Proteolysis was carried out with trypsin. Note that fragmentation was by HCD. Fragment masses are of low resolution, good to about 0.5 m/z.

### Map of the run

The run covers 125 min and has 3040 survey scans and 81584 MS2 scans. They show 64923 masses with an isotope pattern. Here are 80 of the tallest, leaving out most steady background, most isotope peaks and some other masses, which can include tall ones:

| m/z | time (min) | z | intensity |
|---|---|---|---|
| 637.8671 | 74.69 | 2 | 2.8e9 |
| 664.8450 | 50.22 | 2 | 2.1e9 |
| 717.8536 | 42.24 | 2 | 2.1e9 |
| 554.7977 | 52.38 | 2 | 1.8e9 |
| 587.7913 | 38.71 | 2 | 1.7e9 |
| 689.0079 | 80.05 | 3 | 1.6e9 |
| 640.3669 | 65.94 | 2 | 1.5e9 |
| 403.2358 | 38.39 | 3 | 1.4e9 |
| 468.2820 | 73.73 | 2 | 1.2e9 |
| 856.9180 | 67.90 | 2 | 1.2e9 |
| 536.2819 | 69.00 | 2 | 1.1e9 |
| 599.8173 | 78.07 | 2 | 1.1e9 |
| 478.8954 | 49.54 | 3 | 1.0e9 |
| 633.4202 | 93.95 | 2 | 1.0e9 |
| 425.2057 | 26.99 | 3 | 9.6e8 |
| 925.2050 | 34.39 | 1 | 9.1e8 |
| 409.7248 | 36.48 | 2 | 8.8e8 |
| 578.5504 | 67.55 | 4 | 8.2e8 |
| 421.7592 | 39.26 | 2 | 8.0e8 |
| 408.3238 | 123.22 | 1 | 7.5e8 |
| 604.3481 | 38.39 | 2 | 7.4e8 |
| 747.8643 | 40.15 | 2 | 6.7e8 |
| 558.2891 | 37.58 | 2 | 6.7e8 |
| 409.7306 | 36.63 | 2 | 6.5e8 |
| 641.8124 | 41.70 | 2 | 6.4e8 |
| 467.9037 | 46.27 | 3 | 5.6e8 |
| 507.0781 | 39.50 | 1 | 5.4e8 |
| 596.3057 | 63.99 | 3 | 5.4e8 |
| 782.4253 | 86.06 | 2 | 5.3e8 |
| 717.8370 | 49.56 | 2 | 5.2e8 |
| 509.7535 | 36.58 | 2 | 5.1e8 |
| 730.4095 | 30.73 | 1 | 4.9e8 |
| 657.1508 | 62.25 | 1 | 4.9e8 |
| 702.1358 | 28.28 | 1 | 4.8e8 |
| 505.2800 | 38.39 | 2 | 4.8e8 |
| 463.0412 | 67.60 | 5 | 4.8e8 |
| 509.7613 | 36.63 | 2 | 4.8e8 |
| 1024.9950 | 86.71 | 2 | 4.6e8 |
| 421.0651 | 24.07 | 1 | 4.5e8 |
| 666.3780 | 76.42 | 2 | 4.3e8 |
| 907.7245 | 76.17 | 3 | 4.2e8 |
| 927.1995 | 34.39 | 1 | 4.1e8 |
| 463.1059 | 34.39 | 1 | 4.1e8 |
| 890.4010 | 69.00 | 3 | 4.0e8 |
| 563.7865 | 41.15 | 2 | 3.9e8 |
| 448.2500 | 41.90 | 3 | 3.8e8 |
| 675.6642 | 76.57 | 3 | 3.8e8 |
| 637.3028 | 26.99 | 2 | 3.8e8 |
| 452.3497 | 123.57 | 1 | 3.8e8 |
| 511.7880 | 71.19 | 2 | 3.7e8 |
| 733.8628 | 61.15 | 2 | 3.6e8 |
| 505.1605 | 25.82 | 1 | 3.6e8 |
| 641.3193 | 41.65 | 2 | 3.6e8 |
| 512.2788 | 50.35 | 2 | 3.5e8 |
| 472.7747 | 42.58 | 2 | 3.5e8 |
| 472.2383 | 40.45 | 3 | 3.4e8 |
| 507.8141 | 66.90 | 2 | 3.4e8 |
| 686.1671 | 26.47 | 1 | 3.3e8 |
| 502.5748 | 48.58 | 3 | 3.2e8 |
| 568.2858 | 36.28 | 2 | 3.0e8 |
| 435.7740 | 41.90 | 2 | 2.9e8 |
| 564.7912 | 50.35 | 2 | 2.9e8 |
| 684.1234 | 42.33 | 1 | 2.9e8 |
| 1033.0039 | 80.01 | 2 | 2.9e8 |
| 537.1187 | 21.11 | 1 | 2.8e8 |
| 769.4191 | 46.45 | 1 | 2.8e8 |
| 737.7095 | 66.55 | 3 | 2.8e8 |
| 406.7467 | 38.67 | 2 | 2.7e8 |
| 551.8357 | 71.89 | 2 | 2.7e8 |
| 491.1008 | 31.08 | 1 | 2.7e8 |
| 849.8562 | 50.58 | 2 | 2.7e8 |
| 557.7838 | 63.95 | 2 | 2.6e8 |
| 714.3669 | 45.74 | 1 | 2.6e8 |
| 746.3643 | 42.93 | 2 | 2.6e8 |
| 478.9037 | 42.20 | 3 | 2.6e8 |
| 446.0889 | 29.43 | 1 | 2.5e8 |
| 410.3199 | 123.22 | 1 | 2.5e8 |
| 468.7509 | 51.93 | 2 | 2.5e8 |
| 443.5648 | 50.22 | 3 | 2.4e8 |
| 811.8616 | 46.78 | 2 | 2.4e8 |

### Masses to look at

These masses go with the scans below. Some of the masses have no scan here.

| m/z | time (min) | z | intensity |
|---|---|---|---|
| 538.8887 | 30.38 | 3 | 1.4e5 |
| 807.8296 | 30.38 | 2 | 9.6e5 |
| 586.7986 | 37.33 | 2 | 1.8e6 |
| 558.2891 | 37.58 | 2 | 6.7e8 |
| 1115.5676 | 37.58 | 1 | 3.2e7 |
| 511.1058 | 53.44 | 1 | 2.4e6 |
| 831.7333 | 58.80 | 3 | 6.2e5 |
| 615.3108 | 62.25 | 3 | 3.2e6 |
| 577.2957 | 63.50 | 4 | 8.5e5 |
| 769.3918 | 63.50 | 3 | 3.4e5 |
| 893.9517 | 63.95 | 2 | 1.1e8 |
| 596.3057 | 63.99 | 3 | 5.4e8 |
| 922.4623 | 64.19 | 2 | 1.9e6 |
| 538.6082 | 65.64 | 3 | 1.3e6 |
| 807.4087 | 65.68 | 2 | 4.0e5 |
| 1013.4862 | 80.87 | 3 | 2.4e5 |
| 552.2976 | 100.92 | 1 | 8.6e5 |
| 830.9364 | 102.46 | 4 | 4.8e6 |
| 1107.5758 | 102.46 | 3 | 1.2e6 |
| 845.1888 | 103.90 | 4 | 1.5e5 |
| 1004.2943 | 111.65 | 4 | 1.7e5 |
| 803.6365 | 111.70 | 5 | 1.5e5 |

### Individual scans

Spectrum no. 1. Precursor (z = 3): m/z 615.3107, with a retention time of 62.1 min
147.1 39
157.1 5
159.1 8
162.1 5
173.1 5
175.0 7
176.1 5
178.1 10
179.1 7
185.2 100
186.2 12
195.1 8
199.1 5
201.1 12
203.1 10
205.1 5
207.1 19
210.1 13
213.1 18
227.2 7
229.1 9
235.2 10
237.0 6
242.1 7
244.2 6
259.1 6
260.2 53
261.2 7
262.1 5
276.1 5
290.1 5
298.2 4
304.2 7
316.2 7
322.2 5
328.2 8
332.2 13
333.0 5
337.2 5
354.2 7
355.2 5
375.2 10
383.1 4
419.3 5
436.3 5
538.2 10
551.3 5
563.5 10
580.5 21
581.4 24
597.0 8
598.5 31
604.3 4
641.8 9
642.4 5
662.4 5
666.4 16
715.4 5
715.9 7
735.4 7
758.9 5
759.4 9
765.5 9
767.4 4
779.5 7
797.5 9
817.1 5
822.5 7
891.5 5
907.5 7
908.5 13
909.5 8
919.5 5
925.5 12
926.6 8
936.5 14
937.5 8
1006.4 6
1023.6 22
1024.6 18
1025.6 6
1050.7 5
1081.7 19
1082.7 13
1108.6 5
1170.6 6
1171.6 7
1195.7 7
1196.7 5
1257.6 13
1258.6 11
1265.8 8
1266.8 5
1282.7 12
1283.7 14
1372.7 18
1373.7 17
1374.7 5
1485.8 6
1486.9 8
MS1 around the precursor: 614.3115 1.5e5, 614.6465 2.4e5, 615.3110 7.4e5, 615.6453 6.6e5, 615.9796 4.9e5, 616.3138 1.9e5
Fragment ions: 147.1 y1 +K | 260.2 y2 +L | 375.2 y3 +D | 797.5 y6 +H(+57.02)LD | 925.5 y7 +Q | 1081.7 y9 +GV | 1195.7 y10 +N | 598.5 y10 2+ | 1282.7 y11 +S | 641.8 y11 2+ | 715.4 y12 2+ +F | 759.4 y13 2+ +S | 213.1 b2 +VL | 328.2 b3 +D | 919.5 b9 | 907.5 y7-H2O | 908.5 y7-NH3 | 185.2 a2 | 909.5 y7-NH3 13C | 926.6 y7 13C | 1082.7 y9 13C | 1196.7 y10 13C
ID: VLDSFSNGVQH(+57.02)LDDLK
Confidence: low, 50%
Close rivals: VLDSFSNGVQHLD(+57.02)DLK - very low, 20%; none of these - very low, 30%
Localization is not certain.

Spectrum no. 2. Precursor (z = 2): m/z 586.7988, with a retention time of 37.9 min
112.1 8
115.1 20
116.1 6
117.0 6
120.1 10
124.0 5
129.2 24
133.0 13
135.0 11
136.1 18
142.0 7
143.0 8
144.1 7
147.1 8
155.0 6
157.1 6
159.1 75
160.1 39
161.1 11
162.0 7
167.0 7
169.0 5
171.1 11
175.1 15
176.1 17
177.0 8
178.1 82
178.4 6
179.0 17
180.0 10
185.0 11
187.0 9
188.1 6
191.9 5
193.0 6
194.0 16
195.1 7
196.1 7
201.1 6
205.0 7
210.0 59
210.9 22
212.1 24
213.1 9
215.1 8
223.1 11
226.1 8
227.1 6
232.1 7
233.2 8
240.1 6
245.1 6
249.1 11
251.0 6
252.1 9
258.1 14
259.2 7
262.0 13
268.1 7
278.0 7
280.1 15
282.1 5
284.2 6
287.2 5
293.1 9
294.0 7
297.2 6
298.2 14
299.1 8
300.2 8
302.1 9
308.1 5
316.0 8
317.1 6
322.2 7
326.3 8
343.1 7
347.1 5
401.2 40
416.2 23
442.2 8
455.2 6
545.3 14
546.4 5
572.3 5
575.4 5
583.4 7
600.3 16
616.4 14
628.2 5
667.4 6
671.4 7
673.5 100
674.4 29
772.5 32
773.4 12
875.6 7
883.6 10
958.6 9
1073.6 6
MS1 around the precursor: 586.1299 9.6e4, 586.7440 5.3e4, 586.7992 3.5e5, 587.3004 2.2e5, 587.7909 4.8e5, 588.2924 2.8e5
Fragment ions: 175.1 y1 +R | 232.1 y2 +G | 416.2 y4 +AL | 545.3 y5 +E | 616.4 y6 +A | 673.5 y7 +G | 772.5 y8 +V | 401.2 b3 +(+57.02)-VDE | 628.2 b6 +VGA | 215.1 y2-NH3 | 129.2 a1 | 600.3 a6 | 546.4 y5 13C | 674.4 y7 13C | 773.4 y8 13C
ID: (+57.02)-VDEVGAEALGR
Confidence: very low, 35%
Close rivals: VDE(+57.02)VGAEALGR - very low, 30%; VD(+57.02)EVGAEALGR - very low, 5%; none of these - very low, 30%
Localization is not certain.

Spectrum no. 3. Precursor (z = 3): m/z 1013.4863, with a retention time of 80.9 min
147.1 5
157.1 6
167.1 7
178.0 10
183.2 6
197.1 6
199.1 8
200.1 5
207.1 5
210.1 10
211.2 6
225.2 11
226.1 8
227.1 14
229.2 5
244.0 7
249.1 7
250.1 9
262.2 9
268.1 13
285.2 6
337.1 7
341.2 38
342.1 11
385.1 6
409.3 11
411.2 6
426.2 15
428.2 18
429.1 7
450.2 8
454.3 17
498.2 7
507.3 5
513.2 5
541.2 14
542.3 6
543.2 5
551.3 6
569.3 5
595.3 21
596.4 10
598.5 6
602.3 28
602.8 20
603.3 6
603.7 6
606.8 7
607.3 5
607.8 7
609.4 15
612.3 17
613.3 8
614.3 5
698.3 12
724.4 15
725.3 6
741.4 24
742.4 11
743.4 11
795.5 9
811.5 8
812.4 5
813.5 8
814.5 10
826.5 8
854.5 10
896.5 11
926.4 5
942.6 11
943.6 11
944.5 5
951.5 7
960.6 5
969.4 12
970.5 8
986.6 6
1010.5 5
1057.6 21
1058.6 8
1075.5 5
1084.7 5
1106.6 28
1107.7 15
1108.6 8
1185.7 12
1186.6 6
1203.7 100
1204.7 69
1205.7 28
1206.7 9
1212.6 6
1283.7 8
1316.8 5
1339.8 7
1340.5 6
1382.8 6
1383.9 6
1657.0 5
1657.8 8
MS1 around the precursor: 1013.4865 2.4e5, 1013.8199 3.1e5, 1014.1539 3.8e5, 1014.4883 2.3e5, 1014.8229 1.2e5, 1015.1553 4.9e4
Fragment ions: 147.1 y1 +K | 262.2 y2 +D | 609.4 y5 +FAE | 724.4 y6 +D | 795.5 y7 +A | 896.5 y8 +T | 1106.6 y10 +PL | 1203.7 y11 +P | 602.3 y11 2+ | 1316.8 y12 +L | 1657.0 y15 +PEN | 225.2 b2 +SH | 385.1 b3 +C(+57.02) | 498.2 b4 +I | 569.3 b5 +A | 285.2 b5 2+ | 854.5 b7 +E(+57.02)V | 969.4 b8 +D | 1212.6 b10 +KD | 1283.7 b11 +A | 1382.8 b12 +V | 1185.7 y11-H2O | 551.3 b5-H2O | 951.5 b8-H2O | 197.1 a2 | 826.5 a7 | 725.3 y6 13C | 970.5 b8 13C | 1107.7 y10 13C | 1204.7 y11 13C | 1383.9 b12 13C
ID: SHC(+57.02)IAE(+57.02)VDKDAVPENLPPLTADFAEDK
Confidence: low, 40%
Close rivals: SHC(+57.02)IAEVD(+57.02)KDAVPENLPPLTADFAEDK - very low, 30%; none of these - very low, 30%
Localization is not certain.

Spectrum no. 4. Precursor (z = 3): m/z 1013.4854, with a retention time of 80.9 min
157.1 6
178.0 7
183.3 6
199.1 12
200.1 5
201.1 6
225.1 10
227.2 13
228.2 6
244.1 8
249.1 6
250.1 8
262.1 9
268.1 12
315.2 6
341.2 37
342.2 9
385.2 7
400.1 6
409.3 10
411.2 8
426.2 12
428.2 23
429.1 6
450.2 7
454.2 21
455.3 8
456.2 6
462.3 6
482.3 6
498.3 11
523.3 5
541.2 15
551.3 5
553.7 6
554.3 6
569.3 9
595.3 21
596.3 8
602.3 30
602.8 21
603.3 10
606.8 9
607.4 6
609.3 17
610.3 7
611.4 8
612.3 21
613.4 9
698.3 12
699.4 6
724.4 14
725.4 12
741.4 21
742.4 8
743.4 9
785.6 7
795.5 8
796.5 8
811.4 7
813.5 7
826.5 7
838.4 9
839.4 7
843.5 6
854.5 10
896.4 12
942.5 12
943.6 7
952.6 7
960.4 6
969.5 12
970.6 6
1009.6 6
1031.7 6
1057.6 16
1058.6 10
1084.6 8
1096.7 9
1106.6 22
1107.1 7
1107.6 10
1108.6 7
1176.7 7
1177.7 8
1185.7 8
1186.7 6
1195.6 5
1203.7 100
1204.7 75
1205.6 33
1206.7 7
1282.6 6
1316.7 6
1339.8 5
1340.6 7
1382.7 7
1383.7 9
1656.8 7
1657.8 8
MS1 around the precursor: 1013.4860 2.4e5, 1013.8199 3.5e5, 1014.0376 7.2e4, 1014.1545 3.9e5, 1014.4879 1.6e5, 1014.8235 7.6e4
Fragment ions: 262.1 y2 +DK | 462.3 y4 +AE | 609.3 y5 +F | 724.4 y6 +D | 795.5 y7 +A | 896.4 y8 +T | 1009.6 y9 +L | 1106.6 y10 +P | 1203.7 y11 +P | 602.3 y11 2+ | 1316.7 y12 +L | 1656.8 y15 +PEN | 225.1 b2 +SH | 385.2 b3 +C(+57.02) | 498.3 b4 +I | 569.3 b5 +A | 698.3 b6 +E | 969.5 b8 +VD(+57.02) | 606.8 b10 2+ +KD | 1382.7 b12 +AV | 1185.7 y11-H2O | 551.3 b5-H2O | 1195.6 b10-NH3 | 610.3 y5 13C | 699.4 b6 13C | 970.6 b8 13C | 1204.7 y11 13C | 1657.8 y15 13C
ID: SHC(+57.02)IAEVD(+57.02)KDAVPENLPPLTADFAEDK
Confidence: very low, 35%
Close rivals: SHC(+57.02)IAE(+57.02)VDKDAVPENLPPLTADFAEDK - very low, 30%; none of these - very low, 35%
Localization is not certain.

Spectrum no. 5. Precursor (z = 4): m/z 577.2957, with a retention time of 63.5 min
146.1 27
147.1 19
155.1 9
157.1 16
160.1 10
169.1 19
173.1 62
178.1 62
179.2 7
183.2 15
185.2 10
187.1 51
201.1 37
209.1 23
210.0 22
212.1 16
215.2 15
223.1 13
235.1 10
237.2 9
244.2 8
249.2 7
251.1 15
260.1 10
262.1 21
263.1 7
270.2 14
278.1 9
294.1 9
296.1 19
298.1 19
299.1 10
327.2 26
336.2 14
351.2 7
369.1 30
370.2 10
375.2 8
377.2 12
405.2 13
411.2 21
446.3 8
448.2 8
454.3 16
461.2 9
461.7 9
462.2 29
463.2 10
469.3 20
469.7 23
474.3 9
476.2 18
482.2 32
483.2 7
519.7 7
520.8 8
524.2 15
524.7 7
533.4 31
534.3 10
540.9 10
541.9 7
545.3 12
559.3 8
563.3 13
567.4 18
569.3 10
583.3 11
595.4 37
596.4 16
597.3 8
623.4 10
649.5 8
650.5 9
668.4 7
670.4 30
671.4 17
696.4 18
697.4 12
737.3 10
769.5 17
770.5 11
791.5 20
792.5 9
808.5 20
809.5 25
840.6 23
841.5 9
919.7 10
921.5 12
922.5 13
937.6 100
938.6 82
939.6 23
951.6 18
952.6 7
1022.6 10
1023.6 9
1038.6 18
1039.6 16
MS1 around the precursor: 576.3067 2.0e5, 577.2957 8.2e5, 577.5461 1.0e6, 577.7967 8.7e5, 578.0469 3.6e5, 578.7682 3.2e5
Fragment ions: 147.1 y1 +K | 262.1 y2 +D | 375.2 y3 +L | 462.2 y4 +S | 533.4 y5 +A | 670.4 y6 +H | 769.5 y7 +V | 840.6 y8 +A | 937.6 y9 +P | 1038.6 y10 +T | 519.7 y10 2+ | 201.1 b2 +VT | 545.3 b5 +LAC(+57.02) | 244.2 y2-H2O | 183.2 b2-H2O | 173.1 a2 | 463.2 y4 13C | 534.3 y5 13C | 671.4 y6 13C | 770.5 y7 13C | 841.5 y8 13C
ID: VTLAC(+57.02)HLPNDFTPAVHASLDK
Confidence: high, 99%

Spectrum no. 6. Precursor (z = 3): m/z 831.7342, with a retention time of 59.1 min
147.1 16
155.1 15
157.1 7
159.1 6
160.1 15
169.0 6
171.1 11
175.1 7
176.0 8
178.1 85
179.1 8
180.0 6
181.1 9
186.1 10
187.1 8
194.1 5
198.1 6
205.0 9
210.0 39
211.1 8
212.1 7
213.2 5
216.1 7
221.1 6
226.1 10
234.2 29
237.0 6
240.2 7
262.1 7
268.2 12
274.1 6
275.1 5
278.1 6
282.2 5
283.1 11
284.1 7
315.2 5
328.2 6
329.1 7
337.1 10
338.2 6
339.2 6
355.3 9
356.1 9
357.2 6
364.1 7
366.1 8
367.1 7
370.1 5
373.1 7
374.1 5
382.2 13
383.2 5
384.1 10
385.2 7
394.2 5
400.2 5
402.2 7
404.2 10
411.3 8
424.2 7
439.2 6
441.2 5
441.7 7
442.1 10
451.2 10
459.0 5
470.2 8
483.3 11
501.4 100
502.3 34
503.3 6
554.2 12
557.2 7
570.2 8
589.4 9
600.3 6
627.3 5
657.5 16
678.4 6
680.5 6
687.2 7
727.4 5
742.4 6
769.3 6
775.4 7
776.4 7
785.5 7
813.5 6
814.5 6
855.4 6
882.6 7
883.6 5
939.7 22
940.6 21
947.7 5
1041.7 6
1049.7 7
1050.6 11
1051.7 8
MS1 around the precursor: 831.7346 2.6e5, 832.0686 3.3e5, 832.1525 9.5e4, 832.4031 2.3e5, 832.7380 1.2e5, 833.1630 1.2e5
Fragment ions: 147.1 y1 +K | 234.2 y2 +S | 404.2 y4 +GI | 501.4 y5 +P | 600.3 y6 +V | 785.5 y8 +QG | 882.6 y9 +P | 939.7 y10 +G | 402.2 b5 | 687.2 b8 +GLD | 483.3 y5-H2O | 1050.6 y11-NH3 | 384.1 b5-H2O | 554.2 b7-H2O | 442.1 y9 2+ or b6-NH3 | 657.5 y7 or b15 2+ | 502.3 y5 13C | 1051.7 y11-NH3 13C
ID: GSAGEGLDGPDGDQGLQGPQGVPGISK
Confidence: high, 99%

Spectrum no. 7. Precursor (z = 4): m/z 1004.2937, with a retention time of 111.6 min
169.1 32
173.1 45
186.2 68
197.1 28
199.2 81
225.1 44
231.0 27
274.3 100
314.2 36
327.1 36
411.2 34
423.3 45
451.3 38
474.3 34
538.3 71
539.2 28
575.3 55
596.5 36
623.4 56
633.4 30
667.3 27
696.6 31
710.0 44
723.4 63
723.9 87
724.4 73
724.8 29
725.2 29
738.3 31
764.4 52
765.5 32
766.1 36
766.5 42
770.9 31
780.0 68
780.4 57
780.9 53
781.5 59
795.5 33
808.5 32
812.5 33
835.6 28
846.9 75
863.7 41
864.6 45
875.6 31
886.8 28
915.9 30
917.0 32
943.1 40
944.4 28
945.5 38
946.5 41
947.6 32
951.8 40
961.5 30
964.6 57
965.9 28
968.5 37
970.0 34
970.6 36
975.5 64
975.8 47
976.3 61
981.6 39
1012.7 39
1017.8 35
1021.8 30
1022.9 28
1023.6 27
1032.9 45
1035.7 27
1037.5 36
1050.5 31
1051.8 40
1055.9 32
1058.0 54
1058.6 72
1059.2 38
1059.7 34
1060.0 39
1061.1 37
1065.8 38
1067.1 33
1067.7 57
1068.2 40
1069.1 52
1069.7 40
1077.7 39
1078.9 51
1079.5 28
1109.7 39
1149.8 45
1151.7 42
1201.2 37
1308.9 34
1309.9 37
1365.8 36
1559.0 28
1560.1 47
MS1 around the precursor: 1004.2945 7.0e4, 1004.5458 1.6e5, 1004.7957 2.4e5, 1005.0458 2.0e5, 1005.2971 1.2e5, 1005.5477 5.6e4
Fragment ions: 231.0 y2 +VL | 1065.8 y20 2+ | 314.2 b3 +LLS | 451.3 b4 +H | 538.3 b5 +S | 764.4 b7 +LL | 964.6 b9 +VT | 1077.7 b10 +L | 723.4 b13 2+ +AC(+57.02)H | 1559.0 b14 +L | 780.0 b14 2+ | 943.1 b17 2+ +PND | 633.4 b6-H2O | 199.2 a2 | 835.6 a8 | 1067.1 b19 2+ or b29 3+ | 539.2 b5 13C | 765.5 b7 13C
ID: LLSHSLLVTLAC(+57.02)HLPNDFTPAVHASLDKFLANVSTVL
Confidence: fairly high, 90%

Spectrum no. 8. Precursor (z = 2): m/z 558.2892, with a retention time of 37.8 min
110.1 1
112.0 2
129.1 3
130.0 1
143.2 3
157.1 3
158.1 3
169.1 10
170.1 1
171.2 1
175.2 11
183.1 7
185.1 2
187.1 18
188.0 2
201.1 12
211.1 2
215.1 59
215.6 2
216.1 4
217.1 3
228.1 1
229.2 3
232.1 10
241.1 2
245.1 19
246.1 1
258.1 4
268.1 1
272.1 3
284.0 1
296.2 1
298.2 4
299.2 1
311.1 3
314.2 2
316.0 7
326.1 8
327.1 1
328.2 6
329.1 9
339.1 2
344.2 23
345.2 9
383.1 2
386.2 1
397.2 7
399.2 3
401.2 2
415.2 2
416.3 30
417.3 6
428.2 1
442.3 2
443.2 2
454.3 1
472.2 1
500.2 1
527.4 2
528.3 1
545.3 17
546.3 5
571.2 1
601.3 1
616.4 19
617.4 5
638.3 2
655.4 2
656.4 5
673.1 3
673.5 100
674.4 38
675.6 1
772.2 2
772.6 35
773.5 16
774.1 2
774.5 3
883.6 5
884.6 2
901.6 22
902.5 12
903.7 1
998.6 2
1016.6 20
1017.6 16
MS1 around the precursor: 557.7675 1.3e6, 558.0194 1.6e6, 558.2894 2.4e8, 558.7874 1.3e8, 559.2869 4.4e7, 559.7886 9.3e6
Fragment ions: 175.2 y1 +R | 232.1 y2 +G | 416.3 y4 +AL | 545.3 y5 +E | 616.4 y6 +A | 673.5 y7 +G | 772.6 y8 +V | 901.6 y9 +E | 1016.6 y10 +D | 215.1 b2 +VD | 344.2 b3 +E | 157.1 y1-H2O | 399.2 y4-NH3 | 527.4 y5-H2O | 655.4 y7-H2O | 656.4 y7-NH3 | 883.6 y9-H2O | 326.1 b3-H2O | 187.1 a2 | 415.2 a4 | 417.3 y4 13C | 546.3 y5 13C | 617.4 y6 13C | 674.4 y7 13C | 773.5 y8 13C | 902.5 y9 13C | 1017.6 y10 13C
ID: VDEVGAEALGR
Confidence: high, 99%

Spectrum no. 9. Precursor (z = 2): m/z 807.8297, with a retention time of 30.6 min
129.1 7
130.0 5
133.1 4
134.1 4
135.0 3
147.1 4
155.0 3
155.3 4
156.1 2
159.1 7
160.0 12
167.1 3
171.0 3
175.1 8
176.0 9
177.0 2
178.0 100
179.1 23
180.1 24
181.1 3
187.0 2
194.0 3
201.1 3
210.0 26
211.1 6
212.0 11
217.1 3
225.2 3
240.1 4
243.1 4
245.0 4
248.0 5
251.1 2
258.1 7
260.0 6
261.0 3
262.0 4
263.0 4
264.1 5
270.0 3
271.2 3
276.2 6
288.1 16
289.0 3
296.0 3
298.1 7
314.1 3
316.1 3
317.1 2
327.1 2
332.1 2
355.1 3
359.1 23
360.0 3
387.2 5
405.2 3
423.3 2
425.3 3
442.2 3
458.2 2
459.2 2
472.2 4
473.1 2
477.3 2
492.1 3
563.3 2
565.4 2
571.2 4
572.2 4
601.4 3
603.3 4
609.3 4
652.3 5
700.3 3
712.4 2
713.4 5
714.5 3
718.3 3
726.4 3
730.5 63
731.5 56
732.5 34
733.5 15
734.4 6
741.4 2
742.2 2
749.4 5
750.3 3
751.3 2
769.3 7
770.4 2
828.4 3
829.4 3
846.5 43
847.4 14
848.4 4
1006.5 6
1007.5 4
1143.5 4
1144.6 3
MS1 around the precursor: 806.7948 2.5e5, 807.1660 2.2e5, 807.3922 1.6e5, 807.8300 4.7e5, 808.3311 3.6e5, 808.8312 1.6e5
Fragment ions: 147.1 y1 +K | 276.2 y2 +E | 405.2 y3 +E | 652.3 y5 +C(+57.02)S | 749.4 y6 +P | 846.5 y7 +P | 1143.5 y9 +HC(+57.02) | 159.1 b1 +(+43.01)-D | 288.1 b2 +E | 359.1 b3 +A | 472.2 b4 +I | 609.3 b5 +H | 769.3 b6 +C(+57.02) | 129.1 y1-H2O | 387.2 y3-H2O | 828.4 y7-H2O | 270.0 b2-H2O | 360.0 b3 13C | 750.3 y6 13C | 770.4 b6 13C | 847.4 y7 13C | 1144.6 y9 13C
ID: (+43.01)-DEAIHC(+57.02)PPC(+57.02)SEEK
Confidence: fairly high, 85%
Close rivals: none of these - very low, 15%

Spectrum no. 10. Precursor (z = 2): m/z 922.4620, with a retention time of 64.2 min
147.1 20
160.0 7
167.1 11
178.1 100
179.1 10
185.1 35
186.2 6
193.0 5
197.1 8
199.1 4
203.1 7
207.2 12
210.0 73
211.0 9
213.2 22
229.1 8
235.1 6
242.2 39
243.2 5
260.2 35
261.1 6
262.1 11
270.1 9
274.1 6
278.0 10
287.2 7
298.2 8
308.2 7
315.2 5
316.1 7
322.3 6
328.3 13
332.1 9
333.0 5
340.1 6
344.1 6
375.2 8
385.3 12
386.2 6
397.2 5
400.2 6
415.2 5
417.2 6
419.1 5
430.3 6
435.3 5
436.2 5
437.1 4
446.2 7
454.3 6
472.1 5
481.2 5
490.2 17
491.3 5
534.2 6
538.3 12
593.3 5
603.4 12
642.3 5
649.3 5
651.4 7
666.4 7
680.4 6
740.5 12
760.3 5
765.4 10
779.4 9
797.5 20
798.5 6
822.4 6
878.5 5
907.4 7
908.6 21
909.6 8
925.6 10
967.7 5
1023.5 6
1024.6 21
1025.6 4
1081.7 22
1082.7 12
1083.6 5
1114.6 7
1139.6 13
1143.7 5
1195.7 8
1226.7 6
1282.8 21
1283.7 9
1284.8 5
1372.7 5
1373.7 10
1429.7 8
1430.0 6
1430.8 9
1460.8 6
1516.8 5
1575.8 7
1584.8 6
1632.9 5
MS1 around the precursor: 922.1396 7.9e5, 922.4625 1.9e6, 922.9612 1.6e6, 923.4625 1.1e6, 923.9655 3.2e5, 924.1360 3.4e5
Fragment ions: 147.1 y1 +K | 260.2 y2 +L | 375.2 y3 +D | 490.2 y4 +D | 603.4 y5 +L | 797.5 y6 +H(+57.02) | 925.6 y7 +Q | 1024.6 y8 +V | 1081.7 y9 +G | 1195.7 y10 +N | 1282.8 y11 +S | 1429.7 y12 +F | 1516.8 y13 +S | 213.2 b2 +VL | 328.3 b3 +D | 415.2 b4 +S | 649.3 b6 +FS | 1584.8 b14 | 242.2 y2-H2O | 779.4 y6-H2O | 908.6 y7-NH3 | 397.2 b4-H2O | 185.1 a2 | 534.2 a5 | 491.3 y4 13C | 798.5 y6 13C | 909.6 y7-NH3 13C | 1025.6 y8 13C | 1082.7 y9 13C | 1283.7 y11 13C
ID: VLDSFSNGVQH(+57.02)LDDLK
Confidence: medium, 75%
Close rivals: none of these - very low, 25%

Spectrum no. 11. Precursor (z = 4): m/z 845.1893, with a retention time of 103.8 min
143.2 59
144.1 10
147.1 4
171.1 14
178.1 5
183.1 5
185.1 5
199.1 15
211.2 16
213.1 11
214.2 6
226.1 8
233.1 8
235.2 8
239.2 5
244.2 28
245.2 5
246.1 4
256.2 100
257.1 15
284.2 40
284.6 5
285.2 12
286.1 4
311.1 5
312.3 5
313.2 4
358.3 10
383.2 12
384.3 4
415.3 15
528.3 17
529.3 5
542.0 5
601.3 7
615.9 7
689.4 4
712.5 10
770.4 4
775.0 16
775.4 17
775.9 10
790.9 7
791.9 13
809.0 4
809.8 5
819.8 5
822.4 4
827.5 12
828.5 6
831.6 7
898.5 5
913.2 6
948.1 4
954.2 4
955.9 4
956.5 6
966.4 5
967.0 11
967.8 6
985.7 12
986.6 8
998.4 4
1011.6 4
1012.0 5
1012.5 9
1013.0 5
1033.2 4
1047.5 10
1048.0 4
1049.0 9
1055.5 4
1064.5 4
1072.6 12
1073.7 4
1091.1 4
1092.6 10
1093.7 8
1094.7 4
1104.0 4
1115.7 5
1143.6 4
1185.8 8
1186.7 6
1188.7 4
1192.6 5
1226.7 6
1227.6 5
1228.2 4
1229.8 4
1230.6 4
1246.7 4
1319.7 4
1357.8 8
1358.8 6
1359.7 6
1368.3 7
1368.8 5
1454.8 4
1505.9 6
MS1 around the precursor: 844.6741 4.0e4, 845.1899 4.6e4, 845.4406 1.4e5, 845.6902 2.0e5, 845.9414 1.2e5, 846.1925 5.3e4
Fragment ions: 147.1 y1 +K | 244.2 y2 +P | 358.3 y3 +N | 415.3 y4 +G | 528.3 y5 +L | 712.5 y7 +AI | 827.5 y8 +D | 898.5 y9 +A | 985.7 y10 +S | 1072.6 y11 +S | 1185.8 y12 +L | 1357.8 y14 +GD | 1033.2 y19 2+ | 171.1 b1 +(+57.02)-L | 284.2 b2 +L | 383.2 b3 +V | 226.1 y2-H2O | 1012.5 b8-NH3 | 143.2 a1 | 256.2 a2 | 384.3 b3 13C | 529.3 y5 13C | 828.5 y8 13C | 986.6 y10 13C | 1073.7 y11 13C | 1186.7 y12 13C | 1358.8 y14 13C
ID: (+57.02)-LLVVYPWTQRFFEHFGDLSSADAILGNPK
Confidence: medium, 75%
Close rivals: none of these - very low, 25%

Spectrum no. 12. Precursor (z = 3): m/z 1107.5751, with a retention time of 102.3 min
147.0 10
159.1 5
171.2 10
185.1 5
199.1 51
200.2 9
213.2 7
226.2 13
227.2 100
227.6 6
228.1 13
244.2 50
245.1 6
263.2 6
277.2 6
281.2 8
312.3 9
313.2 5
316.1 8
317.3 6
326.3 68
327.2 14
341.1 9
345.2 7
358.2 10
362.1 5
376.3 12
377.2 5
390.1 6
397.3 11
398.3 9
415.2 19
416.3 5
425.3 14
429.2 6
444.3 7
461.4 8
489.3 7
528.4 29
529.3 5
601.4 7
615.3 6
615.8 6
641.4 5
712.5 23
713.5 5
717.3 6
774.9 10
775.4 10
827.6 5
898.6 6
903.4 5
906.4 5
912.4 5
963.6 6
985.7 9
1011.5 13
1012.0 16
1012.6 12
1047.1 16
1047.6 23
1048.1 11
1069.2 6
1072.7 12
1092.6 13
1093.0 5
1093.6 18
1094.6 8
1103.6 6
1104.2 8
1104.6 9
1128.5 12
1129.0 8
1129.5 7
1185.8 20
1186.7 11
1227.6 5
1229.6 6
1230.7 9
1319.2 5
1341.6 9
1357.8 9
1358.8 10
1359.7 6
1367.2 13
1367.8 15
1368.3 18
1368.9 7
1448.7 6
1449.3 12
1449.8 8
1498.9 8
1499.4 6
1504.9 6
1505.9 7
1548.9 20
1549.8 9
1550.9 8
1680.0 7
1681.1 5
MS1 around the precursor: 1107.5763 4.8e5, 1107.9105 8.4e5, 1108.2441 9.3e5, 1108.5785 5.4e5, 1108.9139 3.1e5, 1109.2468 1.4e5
Fragment ions: 147.0 y1 +K | 244.2 y2 +P | 358.2 y3 +N | 415.2 y4 +G | 528.4 y5 +L | 641.4 y6 +I | 712.5 y7 +A | 827.6 y8 +D | 898.6 y9 +A | 985.7 y10 +S | 1185.8 y12 +LS | 1357.8 y14 +GD | 1504.9 y15 +F | 1367.2 y24 2+ | 1448.7 y25 2+ +Y | 227.2 b2 +LL | 326.3 b3 +V | 425.3 b4 +V | 1680.0 b13 | 226.2 y2-H2O | 199.1 a2 | 397.3 a4 or y4-H2O | 1072.7 y11 or a9 | 159.1 imm(W) | 416.3 y4 13C | 529.3 y5 13C | 713.5 y7 13C | 1186.7 y12 13C | 1505.9 y15 13C | 1681.1 b13 13C
ID: LLVVYPWTQRFFEHFGDLSSADAILGNPK
Confidence: high, 99%

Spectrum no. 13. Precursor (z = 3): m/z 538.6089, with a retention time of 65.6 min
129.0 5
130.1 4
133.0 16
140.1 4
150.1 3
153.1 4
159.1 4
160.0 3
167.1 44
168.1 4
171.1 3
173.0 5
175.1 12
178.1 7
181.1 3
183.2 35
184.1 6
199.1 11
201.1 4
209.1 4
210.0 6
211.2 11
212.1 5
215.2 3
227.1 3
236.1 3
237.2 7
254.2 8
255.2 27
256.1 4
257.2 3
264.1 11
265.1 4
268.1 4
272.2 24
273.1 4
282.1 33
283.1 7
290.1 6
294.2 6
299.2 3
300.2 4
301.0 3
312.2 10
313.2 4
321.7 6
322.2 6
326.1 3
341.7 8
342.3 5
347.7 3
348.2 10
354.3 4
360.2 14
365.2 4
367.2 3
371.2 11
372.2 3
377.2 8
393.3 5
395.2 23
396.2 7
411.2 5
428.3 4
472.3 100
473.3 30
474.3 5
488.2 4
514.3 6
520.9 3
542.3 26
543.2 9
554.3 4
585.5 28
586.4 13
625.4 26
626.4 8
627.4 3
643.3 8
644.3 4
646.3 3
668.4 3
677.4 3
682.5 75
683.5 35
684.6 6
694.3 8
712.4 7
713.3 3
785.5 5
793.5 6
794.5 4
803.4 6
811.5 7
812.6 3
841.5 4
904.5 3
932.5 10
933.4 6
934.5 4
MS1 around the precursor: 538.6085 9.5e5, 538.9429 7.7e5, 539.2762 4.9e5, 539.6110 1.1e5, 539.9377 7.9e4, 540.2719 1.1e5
Fragment ions: 175.1 y1 +R | 272.2 y2 +P | 371.2 y3 +V | 472.3 y4 +T | 585.5 y5 +I | 682.5 y6 +P | 811.5 y7 +E | 282.1 b3 +GHS | 395.2 b4 +L | 542.3 b5 +F | 643.3 b6 +T | 803.4 b7 +C(+57.02) | 932.5 b8 +E | 255.2 y2-NH3 | 264.1 b3-H2O | 377.2 b4-H2O | 625.4 b6-H2O | 167.1 a2 | 254.2 y2-H2O or a3 | 372.2 y3 13C | 396.2 b4 13C | 473.3 y4 13C | 543.2 b5 13C | 586.4 y5 13C | 626.4 b6-H2O 13C | 644.3 b6 13C | 683.5 y6 13C | 812.6 y7 13C | 933.4 b8 13C
ID: GHSLFTC(+57.02)EPITVPR
Confidence: high, 99%

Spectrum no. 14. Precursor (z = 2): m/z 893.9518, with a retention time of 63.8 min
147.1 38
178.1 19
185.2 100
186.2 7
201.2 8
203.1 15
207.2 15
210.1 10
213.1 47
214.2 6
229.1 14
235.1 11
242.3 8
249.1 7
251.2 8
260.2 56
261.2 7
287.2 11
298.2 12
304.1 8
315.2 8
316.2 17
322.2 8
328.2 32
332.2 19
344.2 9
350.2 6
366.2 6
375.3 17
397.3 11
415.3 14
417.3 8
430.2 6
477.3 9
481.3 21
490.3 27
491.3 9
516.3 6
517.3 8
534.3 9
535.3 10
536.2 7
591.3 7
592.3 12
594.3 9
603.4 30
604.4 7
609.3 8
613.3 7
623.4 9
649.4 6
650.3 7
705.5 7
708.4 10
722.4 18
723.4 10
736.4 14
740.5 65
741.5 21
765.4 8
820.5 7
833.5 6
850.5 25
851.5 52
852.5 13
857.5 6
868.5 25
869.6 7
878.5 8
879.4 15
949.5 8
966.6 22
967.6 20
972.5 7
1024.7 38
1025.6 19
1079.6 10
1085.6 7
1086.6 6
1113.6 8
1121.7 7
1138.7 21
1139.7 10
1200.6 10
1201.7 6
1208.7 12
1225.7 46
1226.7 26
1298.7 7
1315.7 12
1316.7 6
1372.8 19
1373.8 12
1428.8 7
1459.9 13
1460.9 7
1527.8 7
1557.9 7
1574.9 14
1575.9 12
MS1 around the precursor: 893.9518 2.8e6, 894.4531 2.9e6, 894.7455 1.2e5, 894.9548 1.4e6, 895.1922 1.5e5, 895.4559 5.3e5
Fragment ions: 147.1 y1 +K | 260.2 y2 +L | 375.3 y3 +D | 490.3 y4 +D | 603.4 y5 +L | 740.5 y6 +H | 868.5 y7 +Q | 967.6 y8 +V | 1024.7 y9 +G | 1138.7 y10 +N | 1225.7 y11 +S | 613.3 y11 2+ | 1372.8 y12 +F | 1459.9 y13 +S | 1574.9 y14 +D | 213.1 b2 +VL | 328.2 b3 +D | 415.3 b4 +S | 649.4 b6 +FS | 820.5 b8 +NG | 1527.8 b14 | 242.3 y2-H2O | 722.4 y6-H2O | 850.5 y7-H2O | 851.5 y7-NH3 | 949.5 y8-H2O | 1121.7 y10-NH3 | 1557.9 y14-NH3 | 397.3 b4-H2O | 185.2 a2 | 534.3 a5 | 491.3 y4 13C | 604.4 y5 13C | 723.4 y6-H2O 13C | 741.5 y6 13C | 852.5 y7-NH3 13C | 869.6 y7 13C | 1025.6 y9 13C | 1139.7 y10 13C | 1226.7 y11 13C | 1373.8 y12 13C | 1460.9 y13 13C | 1575.9 y14 13C
ID: VLDSFSNGVQHLDDLK
Confidence: high, 99%

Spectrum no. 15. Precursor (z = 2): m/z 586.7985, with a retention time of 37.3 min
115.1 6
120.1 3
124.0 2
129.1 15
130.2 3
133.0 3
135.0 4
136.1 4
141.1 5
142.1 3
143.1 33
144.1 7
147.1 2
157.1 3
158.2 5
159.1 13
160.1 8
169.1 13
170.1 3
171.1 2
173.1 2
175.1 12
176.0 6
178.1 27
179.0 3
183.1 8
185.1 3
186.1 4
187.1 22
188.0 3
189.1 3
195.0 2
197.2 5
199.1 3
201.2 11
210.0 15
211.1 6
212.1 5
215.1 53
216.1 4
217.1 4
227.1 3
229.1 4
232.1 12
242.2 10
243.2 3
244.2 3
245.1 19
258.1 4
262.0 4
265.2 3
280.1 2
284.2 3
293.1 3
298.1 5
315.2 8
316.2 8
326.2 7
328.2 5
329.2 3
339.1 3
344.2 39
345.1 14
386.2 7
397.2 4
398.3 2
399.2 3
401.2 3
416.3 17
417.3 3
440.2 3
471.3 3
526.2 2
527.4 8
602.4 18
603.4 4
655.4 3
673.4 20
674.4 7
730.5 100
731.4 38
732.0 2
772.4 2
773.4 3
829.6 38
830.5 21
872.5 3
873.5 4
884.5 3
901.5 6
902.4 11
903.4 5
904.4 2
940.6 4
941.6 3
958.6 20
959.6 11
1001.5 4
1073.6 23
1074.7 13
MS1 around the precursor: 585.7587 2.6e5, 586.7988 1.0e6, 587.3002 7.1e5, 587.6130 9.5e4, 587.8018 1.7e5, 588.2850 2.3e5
Compared with scan 8, the neutral mass is about 57.02 Da heavier. Recurring here: scan 8's b2, b3, y1, y2 and y4. Moved by the same mass: scan 8's y5 to 602.4, y6 to 673.4, y7 to 730.5, y8 to 829.6, y9 to 958.6.
Fragment ions: 175.1 y1 +R | 232.1 y2 +G | 416.3 y4 +AL | 602.4 y5 +E(+57.02) | 673.4 y6 +A | 730.5 y7 +G | 829.6 y8 +V | 958.6 y9 +E | 1073.6 y10 +D | 215.1 b2 +VD | 344.2 b3 +E | 157.1 y1-H2O | 399.2 y4-NH3 | 655.4 y6-H2O | 197.2 b2-H2O | 326.2 b3-H2O | 187.1 a2 | 417.3 y4 13C | 603.4 y5 13C | 674.4 y6 13C | 731.4 y7 13C | 830.5 y8 13C | 959.6 y9 13C | 1074.7 y10 13C
ID: VDEVGAE(+57.02)ALGR
Confidence: fairly high, 90%

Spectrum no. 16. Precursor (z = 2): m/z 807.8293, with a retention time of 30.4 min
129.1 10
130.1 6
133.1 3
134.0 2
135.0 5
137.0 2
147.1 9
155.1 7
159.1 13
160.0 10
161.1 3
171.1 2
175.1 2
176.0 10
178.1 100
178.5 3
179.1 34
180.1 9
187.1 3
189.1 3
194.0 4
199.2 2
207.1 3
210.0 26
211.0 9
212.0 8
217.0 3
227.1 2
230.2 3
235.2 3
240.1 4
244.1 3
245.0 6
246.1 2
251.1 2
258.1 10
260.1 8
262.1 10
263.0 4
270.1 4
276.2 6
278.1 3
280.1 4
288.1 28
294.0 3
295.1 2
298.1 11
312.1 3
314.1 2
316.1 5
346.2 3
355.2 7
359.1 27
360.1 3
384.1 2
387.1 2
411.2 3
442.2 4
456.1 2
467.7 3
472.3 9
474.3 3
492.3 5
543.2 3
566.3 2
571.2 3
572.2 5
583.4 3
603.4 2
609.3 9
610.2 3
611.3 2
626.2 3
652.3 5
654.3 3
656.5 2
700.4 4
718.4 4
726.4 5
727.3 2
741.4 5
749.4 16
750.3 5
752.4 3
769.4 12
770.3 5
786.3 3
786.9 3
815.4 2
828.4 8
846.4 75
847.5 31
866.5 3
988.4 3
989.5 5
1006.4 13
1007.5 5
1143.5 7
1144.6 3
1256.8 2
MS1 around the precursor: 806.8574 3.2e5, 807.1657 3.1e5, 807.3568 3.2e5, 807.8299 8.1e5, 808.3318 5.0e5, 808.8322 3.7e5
Same precursor as scan 9 and at about the same time. Recurring here: scan 9's b5, b6, y1, y2, y5, y6, y7 and y9.
Fragment ions: 147.1 y1 +K | 276.2 y2 +E | 492.3 y4 +SE | 652.3 y5 +C(+57.02) | 749.4 y6 +P | 846.4 y7 +P | 1006.4 y8 +C(+57.02) | 1143.5 y9 +H | 159.1 b1 +(+43.01)-D | 288.1 b2 +E | 359.1 b3 +A | 472.3 b4 +I | 609.3 b5 +H | 769.4 b6 +C(+57.02) | 866.5 b7 +P | 129.1 y1-H2O | 258.1 y2-H2O | 474.3 y4-H2O | 828.4 y7-H2O | 988.4 y8-H2O | 270.1 b2-H2O | 260.1 a2 | 741.4 a6 | 360.1 b3 13C | 610.2 b5 13C | 750.3 y6 13C | 770.3 b6 13C | 847.5 y7 13C | 1007.5 y8 13C | 1144.6 y9 13C
ID: (+43.01)-DEAIHC(+57.02)PPC(+57.02)SEEK
Confidence: fairly high, 85%
Close rivals: none of these - very low, 15%

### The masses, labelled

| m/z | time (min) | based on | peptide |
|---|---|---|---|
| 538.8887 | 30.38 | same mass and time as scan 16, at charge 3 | (+43.01)-DEAIHC(+57.02)PPC(+57.02)SEEK |
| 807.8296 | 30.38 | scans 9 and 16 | (+43.01)-DEAIHC(+57.02)PPC(+57.02)SEEK |
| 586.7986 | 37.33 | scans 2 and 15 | VDEVGAE(+57.02)ALGR |
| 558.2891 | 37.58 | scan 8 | VDEVGAEALGR |
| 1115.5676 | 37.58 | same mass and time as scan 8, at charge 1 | VDEVGAEALGR |
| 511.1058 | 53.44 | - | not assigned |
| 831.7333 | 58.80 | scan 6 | GSAGEGLDGPDGDQGLQGPQGVPGISK |
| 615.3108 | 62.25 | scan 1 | VLDSFSNGVQH(+57.02)LDDLK (uncertain) |
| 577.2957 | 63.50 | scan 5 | VTLAC(+57.02)HLPNDFTPAVHASLDK |
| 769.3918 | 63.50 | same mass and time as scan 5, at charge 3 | VTLAC(+57.02)HLPNDFTPAVHASLDK |
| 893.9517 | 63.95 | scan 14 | VLDSFSNGVQHLDDLK |
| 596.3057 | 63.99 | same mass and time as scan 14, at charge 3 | VLDSFSNGVQHLDDLK |
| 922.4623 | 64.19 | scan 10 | VLDSFSNGVQH(+57.02)LDDLK (uncertain) |
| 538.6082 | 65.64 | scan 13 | GHSLFTC(+57.02)EPITVPR |
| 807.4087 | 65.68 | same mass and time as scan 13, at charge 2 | GHSLFTC(+57.02)EPITVPR |
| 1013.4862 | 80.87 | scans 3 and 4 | SHC(+57.02)IAE(+57.02)VDKDAVPENLPPLTADFAEDK (only a guess) |
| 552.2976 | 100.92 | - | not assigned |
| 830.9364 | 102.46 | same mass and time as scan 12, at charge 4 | LLVVYPWTQRFFEHFGDLSSADAILGNPK |
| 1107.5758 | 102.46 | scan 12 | LLVVYPWTQRFFEHFGDLSSADAILGNPK |
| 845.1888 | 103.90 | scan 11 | (+57.02)-LLVVYPWTQRFFEHFGDLSSADAILGNPK (uncertain) |
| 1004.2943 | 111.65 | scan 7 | LLSHSLLVTLAC(+57.02)HLPNDFTPAVHASLDKFLANVSTVL |
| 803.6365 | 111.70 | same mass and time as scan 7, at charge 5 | LLSHSLLVTLAC(+57.02)HLPNDFTPAVHASLDKFLANVSTVL |